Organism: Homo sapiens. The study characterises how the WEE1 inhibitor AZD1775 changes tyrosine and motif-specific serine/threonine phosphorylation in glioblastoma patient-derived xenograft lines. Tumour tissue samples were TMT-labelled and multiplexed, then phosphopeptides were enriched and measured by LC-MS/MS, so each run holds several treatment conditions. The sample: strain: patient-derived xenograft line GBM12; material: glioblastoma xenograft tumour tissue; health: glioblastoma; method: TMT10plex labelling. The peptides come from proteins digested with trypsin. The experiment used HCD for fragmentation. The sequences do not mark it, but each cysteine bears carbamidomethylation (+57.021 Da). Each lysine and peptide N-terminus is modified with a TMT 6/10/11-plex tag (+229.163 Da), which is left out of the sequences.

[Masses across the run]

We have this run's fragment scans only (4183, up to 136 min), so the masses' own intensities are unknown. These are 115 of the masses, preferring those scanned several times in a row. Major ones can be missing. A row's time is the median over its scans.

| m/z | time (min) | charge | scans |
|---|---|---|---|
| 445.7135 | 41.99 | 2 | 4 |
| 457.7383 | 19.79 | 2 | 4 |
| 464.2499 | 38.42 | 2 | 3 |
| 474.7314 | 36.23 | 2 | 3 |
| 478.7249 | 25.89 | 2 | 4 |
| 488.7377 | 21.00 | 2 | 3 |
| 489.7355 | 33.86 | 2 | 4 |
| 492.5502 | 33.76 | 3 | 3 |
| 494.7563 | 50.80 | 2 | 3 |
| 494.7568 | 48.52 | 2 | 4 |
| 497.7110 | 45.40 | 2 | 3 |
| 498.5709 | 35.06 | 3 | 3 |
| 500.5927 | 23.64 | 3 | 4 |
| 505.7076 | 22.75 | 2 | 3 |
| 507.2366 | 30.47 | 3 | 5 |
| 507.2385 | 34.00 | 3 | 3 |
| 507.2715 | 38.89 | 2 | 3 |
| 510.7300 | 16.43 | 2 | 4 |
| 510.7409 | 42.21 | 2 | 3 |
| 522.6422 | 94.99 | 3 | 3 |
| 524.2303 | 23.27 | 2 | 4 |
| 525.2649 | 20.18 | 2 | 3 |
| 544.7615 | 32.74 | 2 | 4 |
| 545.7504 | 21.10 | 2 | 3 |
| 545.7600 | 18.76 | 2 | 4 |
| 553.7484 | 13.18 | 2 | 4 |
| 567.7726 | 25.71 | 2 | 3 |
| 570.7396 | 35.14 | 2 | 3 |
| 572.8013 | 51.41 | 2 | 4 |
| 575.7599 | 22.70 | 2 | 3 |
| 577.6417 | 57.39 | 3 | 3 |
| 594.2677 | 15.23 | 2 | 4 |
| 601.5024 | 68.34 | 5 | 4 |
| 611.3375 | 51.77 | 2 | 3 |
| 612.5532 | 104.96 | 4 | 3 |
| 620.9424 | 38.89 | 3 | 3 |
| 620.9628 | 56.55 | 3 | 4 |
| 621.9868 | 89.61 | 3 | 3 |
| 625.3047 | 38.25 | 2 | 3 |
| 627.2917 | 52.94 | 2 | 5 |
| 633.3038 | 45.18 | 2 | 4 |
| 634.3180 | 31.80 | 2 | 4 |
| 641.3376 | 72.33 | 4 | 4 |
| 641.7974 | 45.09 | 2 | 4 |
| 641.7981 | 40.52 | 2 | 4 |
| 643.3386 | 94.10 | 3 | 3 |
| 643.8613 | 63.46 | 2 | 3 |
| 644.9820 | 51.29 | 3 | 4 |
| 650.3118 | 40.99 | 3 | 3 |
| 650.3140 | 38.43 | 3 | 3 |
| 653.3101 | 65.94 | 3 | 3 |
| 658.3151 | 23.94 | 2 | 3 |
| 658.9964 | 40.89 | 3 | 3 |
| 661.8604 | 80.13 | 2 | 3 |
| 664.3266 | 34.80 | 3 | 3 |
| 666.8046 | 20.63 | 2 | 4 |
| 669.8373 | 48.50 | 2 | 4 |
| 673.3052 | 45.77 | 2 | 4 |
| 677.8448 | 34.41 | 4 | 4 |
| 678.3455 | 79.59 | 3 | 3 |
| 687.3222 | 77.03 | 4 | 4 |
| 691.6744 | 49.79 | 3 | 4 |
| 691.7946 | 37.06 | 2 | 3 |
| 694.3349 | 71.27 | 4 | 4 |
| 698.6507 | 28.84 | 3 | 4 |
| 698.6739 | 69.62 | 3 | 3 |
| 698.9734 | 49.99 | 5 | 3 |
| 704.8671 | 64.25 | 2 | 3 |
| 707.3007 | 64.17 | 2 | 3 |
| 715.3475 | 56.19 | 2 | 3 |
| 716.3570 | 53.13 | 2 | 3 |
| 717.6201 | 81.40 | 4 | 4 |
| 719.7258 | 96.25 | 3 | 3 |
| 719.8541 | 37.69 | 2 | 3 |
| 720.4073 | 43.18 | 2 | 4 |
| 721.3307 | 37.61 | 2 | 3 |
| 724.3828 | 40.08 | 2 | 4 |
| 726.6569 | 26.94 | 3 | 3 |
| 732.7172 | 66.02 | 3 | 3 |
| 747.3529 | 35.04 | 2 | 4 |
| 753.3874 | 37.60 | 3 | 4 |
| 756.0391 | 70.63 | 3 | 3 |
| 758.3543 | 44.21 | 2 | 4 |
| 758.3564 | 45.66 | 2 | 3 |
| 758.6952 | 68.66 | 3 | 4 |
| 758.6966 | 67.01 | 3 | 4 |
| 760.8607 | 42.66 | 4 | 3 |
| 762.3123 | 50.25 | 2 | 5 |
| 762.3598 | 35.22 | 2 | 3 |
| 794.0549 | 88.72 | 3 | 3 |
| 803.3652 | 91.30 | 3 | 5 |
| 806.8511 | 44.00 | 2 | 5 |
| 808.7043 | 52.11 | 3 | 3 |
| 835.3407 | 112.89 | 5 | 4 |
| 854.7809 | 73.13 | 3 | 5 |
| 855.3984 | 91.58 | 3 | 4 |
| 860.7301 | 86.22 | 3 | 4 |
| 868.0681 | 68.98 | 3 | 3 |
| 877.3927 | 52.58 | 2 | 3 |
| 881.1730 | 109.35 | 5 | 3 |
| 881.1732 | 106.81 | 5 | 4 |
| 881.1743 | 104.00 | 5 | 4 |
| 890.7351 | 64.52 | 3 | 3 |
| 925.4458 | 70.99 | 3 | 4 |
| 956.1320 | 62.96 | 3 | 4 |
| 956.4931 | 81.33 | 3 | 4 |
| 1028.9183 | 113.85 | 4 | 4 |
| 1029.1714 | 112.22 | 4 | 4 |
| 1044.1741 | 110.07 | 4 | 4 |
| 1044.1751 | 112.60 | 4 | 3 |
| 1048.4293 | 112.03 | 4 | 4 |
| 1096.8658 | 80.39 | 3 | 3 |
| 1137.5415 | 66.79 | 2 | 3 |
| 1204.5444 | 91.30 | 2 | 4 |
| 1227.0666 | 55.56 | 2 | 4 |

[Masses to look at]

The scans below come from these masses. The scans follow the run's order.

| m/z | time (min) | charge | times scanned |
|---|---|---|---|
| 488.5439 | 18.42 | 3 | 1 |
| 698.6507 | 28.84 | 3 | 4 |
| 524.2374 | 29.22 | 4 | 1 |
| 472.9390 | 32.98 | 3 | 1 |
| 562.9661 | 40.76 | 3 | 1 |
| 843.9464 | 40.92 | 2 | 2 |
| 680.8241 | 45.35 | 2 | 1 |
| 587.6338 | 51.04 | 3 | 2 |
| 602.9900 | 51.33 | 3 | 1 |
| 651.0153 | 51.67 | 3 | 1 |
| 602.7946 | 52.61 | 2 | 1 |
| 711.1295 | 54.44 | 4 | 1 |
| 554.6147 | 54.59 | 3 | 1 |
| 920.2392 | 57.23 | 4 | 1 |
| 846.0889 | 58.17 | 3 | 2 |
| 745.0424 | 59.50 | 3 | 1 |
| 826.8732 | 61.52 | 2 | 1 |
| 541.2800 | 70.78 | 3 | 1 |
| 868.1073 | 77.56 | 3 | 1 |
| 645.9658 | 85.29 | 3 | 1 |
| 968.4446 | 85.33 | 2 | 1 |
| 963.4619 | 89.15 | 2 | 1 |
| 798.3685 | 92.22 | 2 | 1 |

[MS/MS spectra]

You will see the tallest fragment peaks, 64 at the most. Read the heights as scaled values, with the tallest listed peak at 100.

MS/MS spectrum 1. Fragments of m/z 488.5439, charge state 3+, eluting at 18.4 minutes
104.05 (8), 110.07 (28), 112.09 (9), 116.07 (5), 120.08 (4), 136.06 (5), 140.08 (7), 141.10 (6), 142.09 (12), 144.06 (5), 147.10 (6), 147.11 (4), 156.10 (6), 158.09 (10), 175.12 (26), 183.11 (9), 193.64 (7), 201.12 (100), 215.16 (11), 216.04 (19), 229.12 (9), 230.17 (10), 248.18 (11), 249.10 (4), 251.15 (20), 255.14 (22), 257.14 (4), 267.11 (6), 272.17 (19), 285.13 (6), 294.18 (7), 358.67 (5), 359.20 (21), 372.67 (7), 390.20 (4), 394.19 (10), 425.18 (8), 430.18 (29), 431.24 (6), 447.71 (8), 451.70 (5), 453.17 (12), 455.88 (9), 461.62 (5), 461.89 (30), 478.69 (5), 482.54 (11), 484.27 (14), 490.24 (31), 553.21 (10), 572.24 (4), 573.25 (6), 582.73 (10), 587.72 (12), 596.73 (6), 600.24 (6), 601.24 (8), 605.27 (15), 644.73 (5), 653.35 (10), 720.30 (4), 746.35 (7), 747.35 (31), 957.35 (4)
Rank 1: RDY(ph)DDMSPR (0.99)
Identified fragments: imm(M) (104.05), imm(R-NH3) (112.09), y1-NH3 (158.09), y1 (175.12), b1(2+) (193.64), imm(Y(ph)) (216.04), cleaved tag (230.17), b2(2+) (251.15), y2-NH3 (255.14), y2 (272.17), y3 (359.20), b3(2+) (372.67), b4(2+) (430.18), prec-H3PO4(3+) (455.88), b5-H2O(2+) (478.69), prec-H2O(3+) (482.54), b2-NH3 (484.27), y4 (490.24), b6(2+) (553.21), b7-H2O(2+) (587.72), b7(2+) (596.73), y5 (605.27), y6 (720.30), b5-NH3 (957.35)

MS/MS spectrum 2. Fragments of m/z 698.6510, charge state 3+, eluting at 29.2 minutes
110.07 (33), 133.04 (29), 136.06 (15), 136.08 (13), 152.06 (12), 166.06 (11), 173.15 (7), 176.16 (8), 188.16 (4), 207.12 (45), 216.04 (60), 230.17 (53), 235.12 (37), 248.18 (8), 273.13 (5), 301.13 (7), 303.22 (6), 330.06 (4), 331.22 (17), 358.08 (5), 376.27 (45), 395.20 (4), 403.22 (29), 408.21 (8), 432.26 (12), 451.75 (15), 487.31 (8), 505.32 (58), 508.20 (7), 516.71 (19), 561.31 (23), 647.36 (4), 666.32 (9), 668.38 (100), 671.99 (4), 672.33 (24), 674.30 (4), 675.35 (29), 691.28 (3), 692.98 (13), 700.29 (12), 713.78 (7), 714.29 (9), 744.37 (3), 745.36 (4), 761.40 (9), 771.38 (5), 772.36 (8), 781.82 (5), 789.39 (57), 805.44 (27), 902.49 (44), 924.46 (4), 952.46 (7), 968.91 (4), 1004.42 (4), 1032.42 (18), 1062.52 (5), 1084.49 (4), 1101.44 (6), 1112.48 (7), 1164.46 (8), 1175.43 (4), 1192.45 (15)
Rank 1: TTENNY(ph)CPHYEK (0.99)
Identified fragments: imm(H) (110.07), imm(C(cam)) (133.04), imm(Y) (136.08), int. PH-CO (207.12), imm(Y(ph)) (216.04), cleaved tag (230.17), int. PH (235.12), int. HY-CO (273.13), int. HY (301.13), a1 (303.22), b1 (331.22), int. NY(ph) (358.08), y1 (376.27), y4(2+) (403.22), b2 (432.26), y5(2+) (451.75), y2-H2O (487.31), y2 (505.32), b3 (561.31), a4 (647.36), y3 (668.38), b4 (675.35), prec-NH3(3+) (692.98), b9(2+) (713.78), b9(2+) 13C (714.29), a5 (761.40), b5-H2O (771.38), b5-NH3 (772.36), b5 (789.39), y4 (805.44), y5 (902.49), a6 (1004.42), b6 (1032.42), y6 (1062.52), a7 (1164.46), b7-NH3 (1175.43), b7 (1192.45)

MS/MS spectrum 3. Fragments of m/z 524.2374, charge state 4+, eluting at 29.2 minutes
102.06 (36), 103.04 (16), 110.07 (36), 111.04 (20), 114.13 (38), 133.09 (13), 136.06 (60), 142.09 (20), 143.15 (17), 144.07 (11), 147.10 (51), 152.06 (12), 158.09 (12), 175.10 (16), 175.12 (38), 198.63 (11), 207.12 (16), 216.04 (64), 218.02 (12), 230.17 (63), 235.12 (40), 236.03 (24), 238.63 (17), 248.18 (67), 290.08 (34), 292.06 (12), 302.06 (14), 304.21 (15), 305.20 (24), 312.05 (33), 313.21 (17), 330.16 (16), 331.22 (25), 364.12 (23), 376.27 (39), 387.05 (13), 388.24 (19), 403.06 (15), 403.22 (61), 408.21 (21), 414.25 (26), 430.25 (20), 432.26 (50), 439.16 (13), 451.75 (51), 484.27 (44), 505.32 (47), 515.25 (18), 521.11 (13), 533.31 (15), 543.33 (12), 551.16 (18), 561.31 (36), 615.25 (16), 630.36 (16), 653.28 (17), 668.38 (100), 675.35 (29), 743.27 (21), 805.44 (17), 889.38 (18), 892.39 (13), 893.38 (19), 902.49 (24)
Same neutral mass as scan 2, at another charge and at about the same time. Recurring here: that scan's b4, y1, y2, y3, y4, y4(2+), y5 and y5(2+).
Rank 1: TTENNY(ph)CPHYEK (0.99)
Identified fragments: imm(E) (102.06), imm(H) (110.07), imm(Y(ph)) (216.04), cleaved tag (230.17), b1 (331.22), y1 (376.27), y4(2+) (403.22), b2-H2O (414.25), b2 (432.26), y5(2+) (451.75), y2 (505.32), a3 (533.31), b3 (561.31), y7(2+) (653.28), y3 (668.38), b4 (675.35), y4 (805.44), y5 (902.49)

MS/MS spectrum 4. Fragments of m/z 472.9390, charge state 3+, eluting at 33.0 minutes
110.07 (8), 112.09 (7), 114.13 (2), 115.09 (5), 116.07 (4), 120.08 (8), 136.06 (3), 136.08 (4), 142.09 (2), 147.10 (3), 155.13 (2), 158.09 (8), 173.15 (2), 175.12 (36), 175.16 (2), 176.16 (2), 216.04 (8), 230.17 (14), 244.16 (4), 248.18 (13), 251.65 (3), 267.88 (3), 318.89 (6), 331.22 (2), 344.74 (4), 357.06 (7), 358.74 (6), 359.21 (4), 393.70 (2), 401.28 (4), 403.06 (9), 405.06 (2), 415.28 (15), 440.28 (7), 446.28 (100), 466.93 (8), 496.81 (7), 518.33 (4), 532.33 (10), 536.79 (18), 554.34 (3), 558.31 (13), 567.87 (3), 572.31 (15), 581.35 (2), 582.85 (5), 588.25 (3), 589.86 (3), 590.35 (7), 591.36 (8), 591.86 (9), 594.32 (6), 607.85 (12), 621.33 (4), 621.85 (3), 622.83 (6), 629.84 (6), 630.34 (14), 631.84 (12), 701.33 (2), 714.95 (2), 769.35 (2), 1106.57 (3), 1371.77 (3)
Rank 1: EKIY(ph)AVR (0.99)
Identified fragments: imm(R-NH3) (112.09), imm(Y) (136.08), y1-NH3 (158.09), y1 (175.12), imm(Y(ph)) (216.04), cleaved tag (230.17), a1 (331.22), b2(2+) (358.74), b1 (359.21), b3(2+) (415.28), prec-H3PO4(3+) (440.28), prec-H2O(3+) (466.93), b4(2+) (536.79), b5(2+) (572.31), y4 (588.25), b6(2+) (621.85), y5 (701.33)

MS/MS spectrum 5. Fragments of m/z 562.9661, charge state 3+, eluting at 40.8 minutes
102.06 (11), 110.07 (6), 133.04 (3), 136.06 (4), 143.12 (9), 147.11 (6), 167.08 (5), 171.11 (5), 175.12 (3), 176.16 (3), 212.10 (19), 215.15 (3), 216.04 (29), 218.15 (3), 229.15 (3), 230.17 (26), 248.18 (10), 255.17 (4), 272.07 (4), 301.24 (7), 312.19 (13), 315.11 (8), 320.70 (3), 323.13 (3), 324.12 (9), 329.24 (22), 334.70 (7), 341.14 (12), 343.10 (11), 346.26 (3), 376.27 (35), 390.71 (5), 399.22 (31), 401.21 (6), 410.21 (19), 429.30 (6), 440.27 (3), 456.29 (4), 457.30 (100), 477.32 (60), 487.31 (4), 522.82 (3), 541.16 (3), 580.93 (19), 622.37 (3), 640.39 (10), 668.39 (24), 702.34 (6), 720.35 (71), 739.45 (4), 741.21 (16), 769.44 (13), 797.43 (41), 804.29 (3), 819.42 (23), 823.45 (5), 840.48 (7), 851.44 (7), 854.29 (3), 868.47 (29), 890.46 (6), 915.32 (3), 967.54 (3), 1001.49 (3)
Rank 1: VQPNEAVY(ph)TK (0.99)
Identified fragments: imm(E) (102.06), int. AV-CO (143.12), int. AV (171.11), int. PN (212.10), imm(Y(ph)) (216.04), cleaved tag (230.17), a1 (301.24), int. VY(ph)-CO (315.11), int. PNE-H2O (323.13), b1 (329.24), int. PNE (341.14), int. VY(ph) (343.10), y1 (376.27), y4-H2O(2+) (401.21), y4(2+) (410.21), a2 (429.30), b2-NH3 (440.27), b2 (457.30), y2 (477.32), b4 (668.39), y3-H2O (702.34), y3 (720.35), a5 (769.44), b5 (797.43), y4 (819.42), a6 (840.48), b6-NH3 (851.44), b6 (868.47), y5 (890.46), b7 (967.54), y6-H2O (1001.49)

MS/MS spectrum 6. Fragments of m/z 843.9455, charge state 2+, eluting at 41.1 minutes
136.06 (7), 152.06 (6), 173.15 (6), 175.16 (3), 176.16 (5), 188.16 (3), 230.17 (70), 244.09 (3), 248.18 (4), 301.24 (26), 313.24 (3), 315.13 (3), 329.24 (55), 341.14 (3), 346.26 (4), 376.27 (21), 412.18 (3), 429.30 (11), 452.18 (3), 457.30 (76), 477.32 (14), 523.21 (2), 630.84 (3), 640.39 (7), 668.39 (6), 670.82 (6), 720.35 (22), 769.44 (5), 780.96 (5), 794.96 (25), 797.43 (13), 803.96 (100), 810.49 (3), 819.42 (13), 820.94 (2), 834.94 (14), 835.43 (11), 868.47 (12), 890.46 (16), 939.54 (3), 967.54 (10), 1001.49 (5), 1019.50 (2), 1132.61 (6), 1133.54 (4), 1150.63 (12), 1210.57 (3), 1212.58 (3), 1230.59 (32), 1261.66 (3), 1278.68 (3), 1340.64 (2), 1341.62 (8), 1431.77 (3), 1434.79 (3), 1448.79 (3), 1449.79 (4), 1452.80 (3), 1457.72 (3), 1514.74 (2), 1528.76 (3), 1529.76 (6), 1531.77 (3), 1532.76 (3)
Same neutral mass as scan 5, at another charge and at about the same time. Recurring here: scan 5's b5, b6, b7, y1, y2, y3, y4 and y5.
Rank 1: VQPNEAVY(ph)TK (0.99)
Identified fragments: cleaved tag (230.17), int. NE (244.09), a1 (301.24), int. NEA (315.13), b1 (329.24), int. PNE (341.14), y1 (376.27), int. PNEA (412.18), a2 (429.30), b2 (457.30), y2 (477.32), b4 (668.39), y9-H2O(2+) (670.82), y3 (720.35), a5 (769.44), prec-H3PO4(2+) (794.96), b5 (797.43), y4 (819.42), prec-H2O(2+) (834.94), prec-NH3(2+) (835.43), b6 (868.47), y5 (890.46), a7 (939.54), b7 (967.54), y6-H2O (1001.49), y6 (1019.50), y7 (1133.54), b8 (1210.57), y8-H2O (1212.58), y8 (1230.59), y9-H2O (1340.64), y9-NH3 (1341.62)

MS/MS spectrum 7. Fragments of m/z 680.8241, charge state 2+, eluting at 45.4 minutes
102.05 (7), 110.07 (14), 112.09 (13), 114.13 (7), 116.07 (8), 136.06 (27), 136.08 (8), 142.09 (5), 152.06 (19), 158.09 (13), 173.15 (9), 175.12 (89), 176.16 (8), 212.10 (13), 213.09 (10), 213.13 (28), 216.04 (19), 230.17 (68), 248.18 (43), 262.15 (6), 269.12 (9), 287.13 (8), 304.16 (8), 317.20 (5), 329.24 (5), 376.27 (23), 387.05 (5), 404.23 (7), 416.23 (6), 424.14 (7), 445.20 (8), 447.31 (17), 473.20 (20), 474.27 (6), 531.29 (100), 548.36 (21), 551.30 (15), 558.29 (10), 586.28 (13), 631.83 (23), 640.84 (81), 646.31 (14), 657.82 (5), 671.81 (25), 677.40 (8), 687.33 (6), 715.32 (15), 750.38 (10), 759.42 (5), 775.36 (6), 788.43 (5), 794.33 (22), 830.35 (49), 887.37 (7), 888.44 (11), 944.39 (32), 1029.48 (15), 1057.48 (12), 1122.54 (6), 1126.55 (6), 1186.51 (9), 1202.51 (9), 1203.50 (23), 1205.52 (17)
Rank 1: Y(ph)LEDGGLER (0.90)
Identified fragments: imm(E) (102.05), imm(R-NH3) (112.09), imm(Y) (136.08), y1-NH3 (158.09), y1 (175.12), imm(Y(ph)) (216.04), cleaved tag (230.17), y2-NH3 (287.13), y2 (304.16), a1 (445.20), b1 (473.20), y4 (474.27), y5 (531.29), a2 (558.29), b2 (586.28), prec-H3PO4(2+) (631.83), y6 (646.31), prec-H2O(2+) (671.81), a3 (687.33), b3 (715.32), y7 (775.36), b4 (830.35), b5 (887.37), y8 (888.44), b6 (944.39), a7 (1029.48), b7 (1057.48), b8 (1186.51)

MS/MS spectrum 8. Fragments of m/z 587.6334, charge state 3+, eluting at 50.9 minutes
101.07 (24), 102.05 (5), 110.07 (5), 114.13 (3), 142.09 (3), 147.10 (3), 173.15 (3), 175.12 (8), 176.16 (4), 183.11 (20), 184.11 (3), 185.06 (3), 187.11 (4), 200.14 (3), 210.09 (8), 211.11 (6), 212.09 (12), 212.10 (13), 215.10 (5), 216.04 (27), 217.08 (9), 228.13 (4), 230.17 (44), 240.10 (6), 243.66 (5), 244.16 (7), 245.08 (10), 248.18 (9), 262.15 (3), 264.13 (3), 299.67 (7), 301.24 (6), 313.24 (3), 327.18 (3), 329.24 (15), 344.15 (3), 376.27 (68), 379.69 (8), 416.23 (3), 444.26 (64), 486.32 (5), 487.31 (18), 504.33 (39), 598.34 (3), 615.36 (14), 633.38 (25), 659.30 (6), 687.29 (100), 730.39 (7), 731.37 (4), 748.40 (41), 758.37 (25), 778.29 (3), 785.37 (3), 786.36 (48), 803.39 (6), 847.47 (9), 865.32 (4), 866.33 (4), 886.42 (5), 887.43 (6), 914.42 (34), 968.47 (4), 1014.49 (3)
Rank 1: VDY(ph)VQVDEQK (0.99)
Identified fragments: imm(Q) (101.07), imm(E) (102.05), int. VD-CO (187.11), int. VQ-CO (200.14), int. VD (215.10), imm(Y(ph)) (216.04), int. DE-CO (217.08), int. VQ (228.13), cleaved tag (230.17), y2-NH3(2+) (244.16), int. DE (245.08), a1 (301.24), b1 (329.24), y1 (376.27), b2 (444.26), y2-H2O (486.32), y2-NH3 (487.31), y2 (504.33), y3-H2O (615.36), y3 (633.38), a3 (659.30), b3 (687.29), y4-H2O (730.39), y4-NH3 (731.37), y4 (748.40), a4 (758.37), b4 (786.36), y5 (847.47), a5 (886.42), a5 13C (887.43), b5 (914.42)

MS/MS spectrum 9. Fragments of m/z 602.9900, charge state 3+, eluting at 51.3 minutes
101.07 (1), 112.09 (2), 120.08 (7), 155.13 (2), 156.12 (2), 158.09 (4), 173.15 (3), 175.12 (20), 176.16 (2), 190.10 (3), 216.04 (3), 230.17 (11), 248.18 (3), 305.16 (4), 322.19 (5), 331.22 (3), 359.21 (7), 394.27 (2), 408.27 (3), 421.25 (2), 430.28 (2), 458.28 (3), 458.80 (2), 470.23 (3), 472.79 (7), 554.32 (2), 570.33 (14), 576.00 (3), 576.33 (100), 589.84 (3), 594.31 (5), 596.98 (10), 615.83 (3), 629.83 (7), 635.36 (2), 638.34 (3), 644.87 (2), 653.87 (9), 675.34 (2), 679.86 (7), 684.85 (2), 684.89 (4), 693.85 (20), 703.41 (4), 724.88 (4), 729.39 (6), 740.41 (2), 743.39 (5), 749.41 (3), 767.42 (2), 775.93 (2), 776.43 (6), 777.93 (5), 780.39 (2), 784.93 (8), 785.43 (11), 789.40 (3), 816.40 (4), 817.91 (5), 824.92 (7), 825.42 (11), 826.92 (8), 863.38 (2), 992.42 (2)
Rank 1: EVKEY(ph)AQVFR (0.99)
Identified fragments: imm(Q) (101.07), imm(R-NH3) (112.09), imm(F) (120.08), y1-NH3 (158.09), y1 (175.12), imm(Y(ph)) (216.04), cleaved tag (230.17), y2-NH3 (305.16), y2 (322.19), a1 (331.22), b1 (359.21), b3(2+) (408.27), y3 (421.25), a2 (430.28), b2 (458.28), b4(2+) (472.79), prec-H3PO4(3+) (570.33), b5(2+) (594.31), prec-H2O(3+) (596.98), b6(2+) (629.83), y8(2+) (675.34), b7-H2O(2+) (684.85), b7(2+) (693.85), y9(2+) (724.88), b8(2+) (743.39), y6 (863.38), y7 (992.42)

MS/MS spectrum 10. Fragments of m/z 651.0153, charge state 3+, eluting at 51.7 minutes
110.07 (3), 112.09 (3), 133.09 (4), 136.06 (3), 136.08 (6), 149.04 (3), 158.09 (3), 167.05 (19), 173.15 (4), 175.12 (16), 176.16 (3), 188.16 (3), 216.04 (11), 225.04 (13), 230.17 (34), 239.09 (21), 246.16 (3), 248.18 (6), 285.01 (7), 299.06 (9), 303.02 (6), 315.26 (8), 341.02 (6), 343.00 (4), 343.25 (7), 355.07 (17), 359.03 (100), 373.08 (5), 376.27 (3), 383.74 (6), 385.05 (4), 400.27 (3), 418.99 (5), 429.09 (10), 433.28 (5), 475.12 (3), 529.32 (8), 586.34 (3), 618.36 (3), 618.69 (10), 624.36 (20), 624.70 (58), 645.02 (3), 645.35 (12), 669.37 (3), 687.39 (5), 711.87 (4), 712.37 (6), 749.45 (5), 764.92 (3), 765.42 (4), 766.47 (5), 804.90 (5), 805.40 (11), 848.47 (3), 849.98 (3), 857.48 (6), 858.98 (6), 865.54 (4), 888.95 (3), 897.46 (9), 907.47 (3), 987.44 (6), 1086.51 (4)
Rank 1: IGEGTY(ph)GVVYKAR (0.90)
Identified fragments: imm(R-NH3) (112.09), imm(Y) (136.08), y1-NH3 (158.09), y1 (175.12), imm(Y(ph)) (216.04), cleaved tag (230.17), y2 (246.16), a1 (315.26), b1 (343.25), y4(2+) (383.74), b2 (400.27), y5(2+) (433.28), b3 (529.32), b4 (586.34), prec-H3PO4(3+) (618.36), prec-H2O(3+) (645.02), prec-NH3(3+) (645.35), b5-H2O (669.37), b5 (687.39), y10(2+) (711.87), y10(2+) 13C (712.37), y4-NH3 (749.45), y4 (766.47), y12(2+) (804.90), y5 (865.54), b7 (987.44), b8 (1086.51)

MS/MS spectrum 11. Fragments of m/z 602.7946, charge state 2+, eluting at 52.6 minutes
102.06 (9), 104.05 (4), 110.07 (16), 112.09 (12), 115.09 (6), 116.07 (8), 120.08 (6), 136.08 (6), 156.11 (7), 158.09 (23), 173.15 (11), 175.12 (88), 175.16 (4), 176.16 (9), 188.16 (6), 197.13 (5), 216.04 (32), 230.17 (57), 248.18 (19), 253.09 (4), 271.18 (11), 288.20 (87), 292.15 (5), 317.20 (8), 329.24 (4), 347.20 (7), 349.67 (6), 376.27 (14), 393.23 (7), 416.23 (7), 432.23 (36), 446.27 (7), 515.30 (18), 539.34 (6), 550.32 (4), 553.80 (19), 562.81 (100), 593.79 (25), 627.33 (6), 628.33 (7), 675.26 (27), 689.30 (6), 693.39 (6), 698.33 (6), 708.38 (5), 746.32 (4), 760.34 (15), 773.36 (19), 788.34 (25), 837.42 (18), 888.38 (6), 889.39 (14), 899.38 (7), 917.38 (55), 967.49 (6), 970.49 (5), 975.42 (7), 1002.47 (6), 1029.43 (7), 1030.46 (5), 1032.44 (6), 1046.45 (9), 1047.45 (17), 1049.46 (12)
Rank 1: SDY(ph)LELR (0.99)
Identified fragments: imm(E) (102.06), imm(R-NH3) (112.09), imm(Y) (136.08), y1-NH3 (158.09), y1 (175.12), imm(Y(ph)) (216.04), cleaved tag (230.17), y2-NH3 (271.18), y2 (288.20), b1 (317.20), b2 (432.23), prec-H3PO4(2+) (553.80), prec-H2O(2+) (593.79), b3 (675.26), a4 (760.34), y5 (773.36), b4 (788.34), y6 (888.38), a5 (889.39), b5-H2O (899.38), b5 (917.38), a6 (1002.47), b6 (1030.46)

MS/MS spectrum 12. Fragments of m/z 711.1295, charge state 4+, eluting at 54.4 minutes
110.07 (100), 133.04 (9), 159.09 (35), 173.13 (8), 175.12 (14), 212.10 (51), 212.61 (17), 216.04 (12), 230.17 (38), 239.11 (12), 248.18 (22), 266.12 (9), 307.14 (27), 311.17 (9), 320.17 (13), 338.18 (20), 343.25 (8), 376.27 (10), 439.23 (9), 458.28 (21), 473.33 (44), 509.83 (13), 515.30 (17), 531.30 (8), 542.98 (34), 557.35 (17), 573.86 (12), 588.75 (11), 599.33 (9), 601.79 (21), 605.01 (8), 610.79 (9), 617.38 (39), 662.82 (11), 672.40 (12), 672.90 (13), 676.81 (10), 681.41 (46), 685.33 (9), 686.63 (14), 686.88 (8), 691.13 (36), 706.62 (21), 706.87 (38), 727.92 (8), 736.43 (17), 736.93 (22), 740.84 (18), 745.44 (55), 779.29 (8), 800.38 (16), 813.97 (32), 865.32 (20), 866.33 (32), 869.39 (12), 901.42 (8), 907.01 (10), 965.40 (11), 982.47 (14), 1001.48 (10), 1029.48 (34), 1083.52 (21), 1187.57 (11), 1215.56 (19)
Rank 1: LDVY(ph)TQWHQQSQSTKPK (0.99)
Identified fragments: imm(H) (110.07), imm(W) (159.09), imm(Y(ph)) (216.04), cleaved tag (230.17), int. HQ (266.12), b1 (343.25), y1 (376.27), b2 (458.28), y2 (473.33), y5(2+) (509.83), y10(3+) (542.98), b3 (557.35), y6(2+) (573.86), y11(3+) (605.01), y7(2+) (617.38), y8-H2O(2+) (672.40), y8-NH3(2+) (672.90), b8(2+) (676.81), y8(2+) (681.41), prec-H3PO4(4+) (686.63), prec-H3PO4(4+) 13C (686.88), prec-H2O(4+) (706.62), prec-NH3(4+) (706.87), y9-H2O(2+) (736.43), y9-NH3(2+) (736.93), b9(2+) (740.84), y9(2+) (745.44), b4 (800.38), y10(2+) (813.97), b5 (901.42), y11(2+) (907.01), a6 (1001.48), b6 (1029.48), a7 (1187.57), b7 (1215.56)

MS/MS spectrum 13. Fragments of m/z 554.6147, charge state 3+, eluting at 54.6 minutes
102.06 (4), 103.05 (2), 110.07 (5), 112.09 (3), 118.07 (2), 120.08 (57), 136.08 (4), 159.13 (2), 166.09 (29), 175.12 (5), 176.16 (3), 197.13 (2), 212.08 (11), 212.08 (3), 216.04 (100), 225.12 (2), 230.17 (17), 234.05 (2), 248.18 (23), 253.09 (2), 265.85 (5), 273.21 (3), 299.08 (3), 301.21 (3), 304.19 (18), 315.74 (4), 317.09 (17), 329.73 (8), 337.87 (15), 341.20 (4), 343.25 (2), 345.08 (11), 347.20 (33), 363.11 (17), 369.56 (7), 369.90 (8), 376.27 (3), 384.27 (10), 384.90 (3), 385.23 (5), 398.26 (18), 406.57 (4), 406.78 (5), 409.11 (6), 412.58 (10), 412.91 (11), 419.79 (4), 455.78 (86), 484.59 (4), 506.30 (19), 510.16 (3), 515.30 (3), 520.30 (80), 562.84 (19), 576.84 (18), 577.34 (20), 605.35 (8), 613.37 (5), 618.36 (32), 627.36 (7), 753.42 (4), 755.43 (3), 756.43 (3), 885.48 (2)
Rank 1: AKHDELTY(ph)F (0.99)
Identified fragments: imm(E) (102.06), imm(H) (110.07), imm(F) (120.08), imm(Y) (136.08), y1 (166.09), imm(Y(ph)) (216.04), cleaved tag (230.17), int. HD (253.09), a1 (273.21), b1 (301.21), int. TY(ph)-CO (317.09), b2(2+) (329.73), int. TY(ph) (345.08), b3(2+) (398.26), y2 (409.11), b4(2+) (455.78), y3 (510.16), b5(2+) (520.30), b6(2+) (576.84), b6(2+) 13C (577.34), b7-H2O(2+) (618.36), b7(2+) (627.36)

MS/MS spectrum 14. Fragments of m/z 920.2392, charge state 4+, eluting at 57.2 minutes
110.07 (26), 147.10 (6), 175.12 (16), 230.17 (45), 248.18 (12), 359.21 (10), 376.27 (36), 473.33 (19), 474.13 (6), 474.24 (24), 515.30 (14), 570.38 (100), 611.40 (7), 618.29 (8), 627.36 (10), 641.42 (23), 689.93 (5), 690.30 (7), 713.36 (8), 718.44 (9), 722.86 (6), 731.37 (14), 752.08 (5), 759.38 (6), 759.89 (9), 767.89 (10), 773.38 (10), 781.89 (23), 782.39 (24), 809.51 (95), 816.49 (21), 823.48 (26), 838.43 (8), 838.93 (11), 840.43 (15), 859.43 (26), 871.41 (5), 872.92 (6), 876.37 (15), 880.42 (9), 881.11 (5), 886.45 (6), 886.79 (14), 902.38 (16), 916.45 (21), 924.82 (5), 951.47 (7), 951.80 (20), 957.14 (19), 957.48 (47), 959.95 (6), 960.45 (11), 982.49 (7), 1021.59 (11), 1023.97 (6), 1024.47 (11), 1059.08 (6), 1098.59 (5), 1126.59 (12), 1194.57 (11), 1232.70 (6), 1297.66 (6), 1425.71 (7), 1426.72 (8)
Rank 1: EDGSLQGPIGNQHIY(ph)QPVGKPDPAAPPK (0.99)
Identified fragments: imm(H) (110.07), cleaved tag (230.17), b1 (359.21), y1 (376.27), y2 (473.33), b2 (474.24), y3 (570.38), int. PVGK (611.40), b4 (618.29), int. GKPD (627.36), y4 (641.42), y9(2+) (689.93), b5-H2O (713.36), y10(2+) (718.44), b5 (731.37), b13-NH3(2+) (773.38), b13(2+) (781.89), b13(2+) 13C (782.39), y6 (809.51), y12(2+) (816.49), int. PVGKPD (823.48), b14(2+) (838.43), b14(2+) 13C (838.93), b6 (859.43), b20(3+) (886.45), b20(3+) 13C (886.79), b7 (916.45), b22(3+) (957.14), b22(3+) 13C (957.48), b15(2+) (959.95), b15(2+) 13C (960.45), y8 (1021.59), b16(2+) (1023.97), b16(2+) 13C (1024.47), a9 (1098.59), b9 (1126.59), b11 (1297.66), b12 (1425.71), b12 13C (1426.72)

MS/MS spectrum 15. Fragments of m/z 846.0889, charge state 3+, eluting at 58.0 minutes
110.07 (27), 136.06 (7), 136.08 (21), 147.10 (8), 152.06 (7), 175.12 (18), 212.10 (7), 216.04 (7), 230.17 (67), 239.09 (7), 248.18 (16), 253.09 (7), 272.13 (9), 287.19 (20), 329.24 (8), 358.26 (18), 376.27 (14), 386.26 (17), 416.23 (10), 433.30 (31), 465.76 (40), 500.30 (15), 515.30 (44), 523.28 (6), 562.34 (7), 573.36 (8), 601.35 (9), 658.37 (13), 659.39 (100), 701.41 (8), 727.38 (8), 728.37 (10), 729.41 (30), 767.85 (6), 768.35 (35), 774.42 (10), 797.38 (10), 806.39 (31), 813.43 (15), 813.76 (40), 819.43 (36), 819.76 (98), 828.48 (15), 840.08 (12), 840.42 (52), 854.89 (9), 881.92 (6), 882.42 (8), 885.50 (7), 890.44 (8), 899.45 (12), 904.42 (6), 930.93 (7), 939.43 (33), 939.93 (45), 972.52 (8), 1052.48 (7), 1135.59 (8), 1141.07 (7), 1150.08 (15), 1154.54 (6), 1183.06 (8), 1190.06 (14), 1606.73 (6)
Rank 1: GVNTGAVGSYIY(ph)DRDPEGK (0.85) / GVNTGAVGSY(ph)IYDRDPEGK (0.10)
The fragments leave the site open.
Identified fragments for the first candidate: imm(Y) (136.08), imm(Y(ph)) (216.04), cleaved tag (230.17), int. DR (272.13), b1 (287.19), a2 (358.26), y1 (376.27), b2 (386.26), y2 (433.30), y6(2+) (465.76), b3 (500.30), y7(2+) (523.28), y3 (562.34), a4 (573.36), b4 (601.35), b5 (658.37), y4 (659.39), a6 (701.41), b6 (729.41), y5 (774.42), prec-H3PO4(3+) (813.43), prec-H3PO4(3+) 13C (813.76), b7 (828.48), prec-H2O(3+) (840.08), prec-NH3(3+) (840.42), y12(2+) (854.89), b14(2+) (881.92), b14(2+) 13C (882.42), b8 (885.50), y13(2+) (904.42), b15(2+) (939.43), y14(2+) (939.93), b9 (972.52), b17(2+) (1052.48), b10 (1135.59), b13 (1606.73)

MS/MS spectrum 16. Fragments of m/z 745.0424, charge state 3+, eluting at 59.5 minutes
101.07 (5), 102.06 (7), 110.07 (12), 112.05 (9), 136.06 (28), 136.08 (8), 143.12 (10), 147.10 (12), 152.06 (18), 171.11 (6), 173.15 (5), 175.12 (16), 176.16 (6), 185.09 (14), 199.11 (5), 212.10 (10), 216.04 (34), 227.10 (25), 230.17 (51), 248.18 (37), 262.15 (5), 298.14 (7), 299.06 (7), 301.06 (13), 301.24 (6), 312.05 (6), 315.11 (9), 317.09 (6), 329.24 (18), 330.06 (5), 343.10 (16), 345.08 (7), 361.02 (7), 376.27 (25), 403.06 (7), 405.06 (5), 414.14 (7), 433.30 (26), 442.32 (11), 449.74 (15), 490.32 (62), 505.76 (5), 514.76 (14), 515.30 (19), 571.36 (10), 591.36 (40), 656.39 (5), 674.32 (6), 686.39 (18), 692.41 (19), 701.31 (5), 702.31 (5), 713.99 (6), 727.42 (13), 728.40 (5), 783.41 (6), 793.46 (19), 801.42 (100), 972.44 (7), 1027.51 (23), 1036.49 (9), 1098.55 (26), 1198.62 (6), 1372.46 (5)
Rank 1: VIEDDPEAVY(ph)TTTGGK (0.99)
Identified fragments: imm(E) (102.06), imm(Y) (136.08), int. AV-CO (143.12), int. AV (171.11), int. PE-CO (199.11), imm(Y(ph)) (216.04), int. PE (227.10), cleaved tag (230.17), int. PEA (298.14), a1 (301.24), int. VY(ph)-CO (315.11), int. Y(ph)T-CO (317.09), b1 (329.24), int. VY(ph) (343.10), int. Y(ph)T (345.08), y1 (376.27), int. AVY(ph) (414.14), y2 (433.30), b2 (442.32), y3 (490.32), b3 (571.36), y4 (591.36), b4 (686.39), y5 (692.41), b5-H2O (783.41), y6 (793.46), b5 (801.42), b7 (1027.51), y7 (1036.49), b8 (1098.55)

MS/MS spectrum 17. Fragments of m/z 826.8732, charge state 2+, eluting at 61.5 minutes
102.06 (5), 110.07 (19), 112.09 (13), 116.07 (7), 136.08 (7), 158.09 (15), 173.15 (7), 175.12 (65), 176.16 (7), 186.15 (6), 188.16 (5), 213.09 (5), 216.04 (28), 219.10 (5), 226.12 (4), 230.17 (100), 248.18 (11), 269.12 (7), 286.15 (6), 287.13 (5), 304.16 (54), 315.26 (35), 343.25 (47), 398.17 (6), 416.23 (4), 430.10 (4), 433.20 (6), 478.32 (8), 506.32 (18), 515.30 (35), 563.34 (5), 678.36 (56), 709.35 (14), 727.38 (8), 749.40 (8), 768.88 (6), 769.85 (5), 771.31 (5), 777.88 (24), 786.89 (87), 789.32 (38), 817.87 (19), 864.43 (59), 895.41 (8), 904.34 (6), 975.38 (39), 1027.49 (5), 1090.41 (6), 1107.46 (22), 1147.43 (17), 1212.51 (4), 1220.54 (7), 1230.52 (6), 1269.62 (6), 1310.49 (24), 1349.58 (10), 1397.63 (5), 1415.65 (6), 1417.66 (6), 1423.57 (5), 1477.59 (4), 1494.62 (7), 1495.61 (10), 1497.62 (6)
Rank 1: LYGDADY(ph)LEER (0.99)
Identified fragments: imm(E) (102.06), imm(R-NH3) (112.09), imm(Y) (136.08), y1-NH3 (158.09), y1 (175.12), imm(Y(ph)) (216.04), cleaved tag (230.17), y2-H2O (286.15), y2-NH3 (287.13), y2 (304.16), a1 (315.26), b1 (343.25), int. ADY(ph) (430.10), y3 (433.20), a2 (478.32), b2 (506.32), b3 (563.34), b4 (678.36), b5 (749.40), y5-H2O (771.31), prec-H3PO4(2+) (777.88), y5 (789.32), prec-H2O(2+) (817.87), b6 (864.43), y6 (904.34), y7 (975.38), y8 (1090.41), b7 (1107.46), y9 (1147.43), b8 (1220.54), y10 (1310.49), b9 (1349.58)

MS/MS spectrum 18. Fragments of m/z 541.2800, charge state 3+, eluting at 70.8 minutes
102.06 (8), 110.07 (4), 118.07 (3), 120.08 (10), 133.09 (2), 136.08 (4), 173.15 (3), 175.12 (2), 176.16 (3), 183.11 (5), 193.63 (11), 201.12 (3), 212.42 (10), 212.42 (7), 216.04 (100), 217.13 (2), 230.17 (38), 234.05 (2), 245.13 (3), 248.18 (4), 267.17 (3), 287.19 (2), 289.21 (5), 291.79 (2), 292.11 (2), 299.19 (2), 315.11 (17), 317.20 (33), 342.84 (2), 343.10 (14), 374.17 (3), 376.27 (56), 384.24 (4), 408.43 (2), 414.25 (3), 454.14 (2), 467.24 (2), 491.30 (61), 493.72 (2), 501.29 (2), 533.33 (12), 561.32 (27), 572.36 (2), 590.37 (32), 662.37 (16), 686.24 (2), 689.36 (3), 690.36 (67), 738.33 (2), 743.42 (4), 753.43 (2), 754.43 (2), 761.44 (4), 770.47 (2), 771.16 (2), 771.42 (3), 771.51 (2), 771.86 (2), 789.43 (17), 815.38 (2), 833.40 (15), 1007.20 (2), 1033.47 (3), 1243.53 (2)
Rank 1: SPFEVY(ph)VDK (0.99)
Identified fragments: imm(E) (102.06), imm(F) (120.08), imm(Y) (136.08), imm(Y(ph)) (216.04), int. PF-CO (217.13), cleaved tag (230.17), int. PF (245.13), a1 (289.21), int. VY(ph)-CO (315.11), b1 (317.20), int. VY(ph) (343.10), int. PFE (374.17), y1 (376.27), b2 (414.25), y2 (491.30), a3 (533.33), b3 (561.32), y3-H2O (572.36), y3 (590.37), a4 (662.37), b4 (690.36), a5 (761.44), b5-H2O (771.42), b5 (789.43), y4-H2O (815.38), y4 (833.40)

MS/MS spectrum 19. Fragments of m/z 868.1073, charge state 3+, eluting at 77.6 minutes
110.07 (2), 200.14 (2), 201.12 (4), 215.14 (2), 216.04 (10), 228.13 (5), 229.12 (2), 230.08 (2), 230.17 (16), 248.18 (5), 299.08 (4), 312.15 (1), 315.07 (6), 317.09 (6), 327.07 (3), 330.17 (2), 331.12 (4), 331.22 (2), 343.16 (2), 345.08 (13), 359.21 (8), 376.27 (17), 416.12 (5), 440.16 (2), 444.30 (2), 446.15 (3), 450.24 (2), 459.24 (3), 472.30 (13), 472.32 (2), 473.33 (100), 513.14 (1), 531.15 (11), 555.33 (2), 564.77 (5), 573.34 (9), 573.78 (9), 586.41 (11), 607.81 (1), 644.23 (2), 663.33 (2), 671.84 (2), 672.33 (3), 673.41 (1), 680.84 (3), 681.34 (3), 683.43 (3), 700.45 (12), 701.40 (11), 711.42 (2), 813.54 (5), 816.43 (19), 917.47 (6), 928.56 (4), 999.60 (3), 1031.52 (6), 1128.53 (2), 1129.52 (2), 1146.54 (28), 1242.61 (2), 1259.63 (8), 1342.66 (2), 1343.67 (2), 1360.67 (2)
Rank 1: EITQDTNDITY(ph)ADLNLPK (0.98)
Identified fragments: int. LN-CO (200.14), int. DI-CO (201.12), int. IT (215.14), imm(Y(ph)) (216.04), int. LN (228.13), int. DI (229.12), int. ND (230.08), cleaved tag (230.17), int. DIT-H2O (312.15), int. Y(ph)A (315.07), int. TY(ph)-CO (317.09), int. TY(ph)-H2O (327.07), int. DIT (330.17), int. DTN (331.12), a1 (331.22), int. NDI (343.16), int. TY(ph) (345.08), b1 (359.21), y1 (376.27), int. TY(ph)A (416.12), a2 (444.30), int. DTND (446.15), b2 (472.30), y2 (473.33), int. TY(ph)AD (531.15), b3-H2O (555.33), b3 (573.34), y3 (586.41), a4 (673.41), y4-NH3 (683.43), y4 (700.45), b4 (701.40), y5 (813.54), b5 (816.43), b6 (917.47), y6 (928.56), y7 (999.60), b7 (1031.52), b8-H2O (1128.53), b8-NH3 (1129.52), b8 (1146.54), b9 (1259.63), b10-H2O (1342.66), y9 (1343.67), b10 (1360.67)

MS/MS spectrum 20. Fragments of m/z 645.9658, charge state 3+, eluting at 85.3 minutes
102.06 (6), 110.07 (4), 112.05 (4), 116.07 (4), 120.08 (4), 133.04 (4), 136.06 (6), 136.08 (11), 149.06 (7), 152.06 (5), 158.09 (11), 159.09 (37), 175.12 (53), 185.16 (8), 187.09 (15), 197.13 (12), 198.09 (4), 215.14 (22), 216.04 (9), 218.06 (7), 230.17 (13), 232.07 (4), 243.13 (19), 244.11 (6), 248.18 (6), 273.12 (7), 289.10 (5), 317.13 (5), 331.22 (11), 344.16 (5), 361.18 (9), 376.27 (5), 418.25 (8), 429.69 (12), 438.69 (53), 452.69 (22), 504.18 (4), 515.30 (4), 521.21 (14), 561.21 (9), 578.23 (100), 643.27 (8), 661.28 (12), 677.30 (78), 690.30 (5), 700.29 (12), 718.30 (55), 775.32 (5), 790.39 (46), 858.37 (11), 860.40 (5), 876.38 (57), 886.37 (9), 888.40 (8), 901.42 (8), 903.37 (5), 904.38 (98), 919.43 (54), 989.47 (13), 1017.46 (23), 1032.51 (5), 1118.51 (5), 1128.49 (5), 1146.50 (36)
Rank 1: TSY(ph)GWIEIVGCADR (0.99)
Identified fragments: imm(E) (102.06), imm(C(cam)) (133.04), imm(Y) (136.08), y1-NH3 (158.09), imm(W) (159.09), y1 (175.12), int. IE-CO (215.14), imm(Y(ph)) (216.04), int. GC (218.06), cleaved tag (230.17), int. CA (232.07), int. IE (243.13), int. GW (244.11), y2-NH3 (273.12), int. GCA (289.10), int. VGC (317.13), b1 (331.22), y3-NH3 (344.16), y3 (361.18), b2 (418.25), y4-NH3 (504.18), y4 (521.21), y5-NH3 (561.21), y5 (578.23), b3-H2O (643.27), b3 (661.28), y6 (677.30), a4 (690.30), b4-H2O (700.29), b4 (718.30), y7 (790.39), a5 (876.38), b5-H2O (886.37), y8-H2O (901.42), b5 (904.38), y8 (919.43), a6 (989.47), b6 (1017.46), y9 (1032.51), a7 (1118.51), b7-H2O (1128.49), b7 (1146.50)

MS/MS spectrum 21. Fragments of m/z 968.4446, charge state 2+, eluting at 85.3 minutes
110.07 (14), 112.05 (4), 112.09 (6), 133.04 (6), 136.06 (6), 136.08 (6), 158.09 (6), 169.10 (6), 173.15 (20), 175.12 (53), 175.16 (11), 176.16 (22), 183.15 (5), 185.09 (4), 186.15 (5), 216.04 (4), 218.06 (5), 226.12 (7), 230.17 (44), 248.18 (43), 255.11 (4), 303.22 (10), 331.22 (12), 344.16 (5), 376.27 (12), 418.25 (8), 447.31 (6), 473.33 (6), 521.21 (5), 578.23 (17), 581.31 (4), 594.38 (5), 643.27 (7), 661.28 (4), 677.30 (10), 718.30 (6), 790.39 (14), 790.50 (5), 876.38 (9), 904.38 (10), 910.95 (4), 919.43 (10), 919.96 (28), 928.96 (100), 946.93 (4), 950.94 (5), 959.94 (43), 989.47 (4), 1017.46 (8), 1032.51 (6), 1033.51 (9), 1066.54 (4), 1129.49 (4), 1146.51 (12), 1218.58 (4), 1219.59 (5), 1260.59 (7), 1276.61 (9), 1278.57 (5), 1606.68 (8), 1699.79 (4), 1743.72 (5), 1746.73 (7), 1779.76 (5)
The same neutral mass as scan 20, in a different charge state and at about the same time. Shared peaks include that scan's b7, y1, y4, y5, y6, y7, y8 and y9.
Rank 1: TSY(ph)GWIEIVGCADR (0.99)
Identified fragments: imm(R-NH3) (112.09), imm(C(cam)) (133.04), imm(Y) (136.08), y1-NH3 (158.09), y1 (175.12), imm(Y(ph)) (216.04), cleaved tag (230.17), a1 (303.22), b1 (331.22), y3-NH3 (344.16), b2 (418.25), y4 (521.21), y5 (578.23), b3-H2O (643.27), b3 (661.28), y6 (677.30), b4 (718.30), y7 (790.39), a5 (876.38), b5 (904.38), y8 (919.43), a6 (989.47), b6 (1017.46), y9 (1032.51), b7 (1146.51), y10 (1218.58), y10 13C (1219.59)

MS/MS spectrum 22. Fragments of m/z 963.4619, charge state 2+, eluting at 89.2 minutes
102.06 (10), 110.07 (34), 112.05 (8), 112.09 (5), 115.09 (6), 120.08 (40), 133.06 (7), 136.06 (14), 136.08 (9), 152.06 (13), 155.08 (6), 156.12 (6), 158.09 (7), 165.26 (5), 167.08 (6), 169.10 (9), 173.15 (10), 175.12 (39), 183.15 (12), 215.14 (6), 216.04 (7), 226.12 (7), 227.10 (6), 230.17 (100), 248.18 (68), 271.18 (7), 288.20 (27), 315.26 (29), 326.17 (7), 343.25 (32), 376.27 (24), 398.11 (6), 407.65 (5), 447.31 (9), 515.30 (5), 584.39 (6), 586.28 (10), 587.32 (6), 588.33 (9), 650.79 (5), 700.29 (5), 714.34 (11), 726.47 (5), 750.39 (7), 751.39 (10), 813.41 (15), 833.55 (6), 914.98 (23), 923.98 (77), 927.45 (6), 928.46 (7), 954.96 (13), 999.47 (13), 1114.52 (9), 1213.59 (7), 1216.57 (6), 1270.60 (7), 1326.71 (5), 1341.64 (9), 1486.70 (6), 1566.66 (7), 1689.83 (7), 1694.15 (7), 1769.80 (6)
Rank 1: IY(ph)AGVGEFSFEEIR (0.99)
Identified fragments: imm(E) (102.06), imm(R-NH3) (112.09), imm(F) (120.08), imm(Y) (136.08), y1-NH3 (158.09), y1 (175.12), imm(Y(ph)) (216.04), cleaved tag (230.17), y2-NH3 (271.18), y2 (288.20), a1 (315.26), b1 (343.25), b2 (586.28), b4 (714.34), b5 (813.41), y7 (927.45), y7 13C (928.46), b7 (999.47), y13-NH3 (1566.66)

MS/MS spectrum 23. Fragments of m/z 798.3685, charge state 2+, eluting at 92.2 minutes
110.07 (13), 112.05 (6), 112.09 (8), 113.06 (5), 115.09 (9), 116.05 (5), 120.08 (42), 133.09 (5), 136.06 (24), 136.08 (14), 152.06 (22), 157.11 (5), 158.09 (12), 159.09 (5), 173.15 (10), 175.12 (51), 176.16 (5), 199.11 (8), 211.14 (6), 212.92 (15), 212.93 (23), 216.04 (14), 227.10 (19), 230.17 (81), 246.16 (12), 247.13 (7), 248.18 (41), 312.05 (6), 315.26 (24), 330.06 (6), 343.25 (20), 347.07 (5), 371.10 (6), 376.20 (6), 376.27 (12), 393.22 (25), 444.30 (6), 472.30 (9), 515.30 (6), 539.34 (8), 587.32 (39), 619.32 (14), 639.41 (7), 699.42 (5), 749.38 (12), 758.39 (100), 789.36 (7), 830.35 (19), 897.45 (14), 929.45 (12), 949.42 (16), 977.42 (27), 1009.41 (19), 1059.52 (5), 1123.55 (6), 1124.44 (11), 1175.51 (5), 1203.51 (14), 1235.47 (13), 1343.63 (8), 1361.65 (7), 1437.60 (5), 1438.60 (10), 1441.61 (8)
Rank 1: IEDY(ph)FPEFAR (0.99)
Identified fragments: imm(R-NH3) (112.09), imm(F) (120.08), imm(Y) (136.08), y1-H2O (157.11), y1-NH3 (158.09), y1 (175.12), imm(Y(ph)) (216.04), cleaved tag (230.17), y2 (246.16), a1 (315.26), b1 (343.25), y3-NH3 (376.20), y3 (393.22), a2 (444.30), b2 (472.30), b3 (587.32), y5 (619.32), prec-H3PO4(2+) (749.38), prec-H2O(2+) (789.36), b4 (830.35), a5 (949.42), b5 (977.42), y7 (1009.41), y8 (1124.44), a7 (1175.51), b7 (1203.51), y9-H2O (1235.47)

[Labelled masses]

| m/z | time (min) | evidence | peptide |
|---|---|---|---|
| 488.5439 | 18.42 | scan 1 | RDY(ph)DDMSPR |
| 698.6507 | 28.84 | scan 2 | TTENNY(ph)CPHYEK |
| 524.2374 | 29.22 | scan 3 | TTENNY(ph)CPHYEK |
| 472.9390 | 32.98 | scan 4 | EKIY(ph)AVR |
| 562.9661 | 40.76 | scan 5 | VQPNEAVY(ph)TK |
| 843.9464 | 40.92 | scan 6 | VQPNEAVY(ph)TK |
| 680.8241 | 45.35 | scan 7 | Y(ph)LEDGGLER |
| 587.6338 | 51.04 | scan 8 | VDY(ph)VQVDEQK |
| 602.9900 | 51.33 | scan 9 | EVKEY(ph)AQVFR |
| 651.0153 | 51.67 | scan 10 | IGEGTY(ph)GVVYKAR |
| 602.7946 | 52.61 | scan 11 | SDY(ph)LELR |
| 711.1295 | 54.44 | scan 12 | LDVY(ph)TQWHQQSQSTKPK |
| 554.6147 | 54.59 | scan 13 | AKHDELTY(ph)F |
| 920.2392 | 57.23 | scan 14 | EDGSLQGPIGNQHIY(ph)QPVGKPDPAAPPK |
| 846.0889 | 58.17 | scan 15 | GVNTGAVGSYIY(ph)DRDPEGK (site uncertain) |
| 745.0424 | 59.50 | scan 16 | VIEDDPEAVY(ph)TTTGGK |
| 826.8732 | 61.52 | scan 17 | LYGDADY(ph)LEER |
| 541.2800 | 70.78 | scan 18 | SPFEVY(ph)VDK |
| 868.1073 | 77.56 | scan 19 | EITQDTNDITY(ph)ADLNLPK |
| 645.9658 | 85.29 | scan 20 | TSY(ph)GWIEIVGCADR |
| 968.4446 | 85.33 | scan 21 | TSY(ph)GWIEIVGCADR |
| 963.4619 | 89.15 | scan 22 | IY(ph)AGVGEFSFEEIR |
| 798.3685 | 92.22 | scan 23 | IEDY(ph)FPEFAR |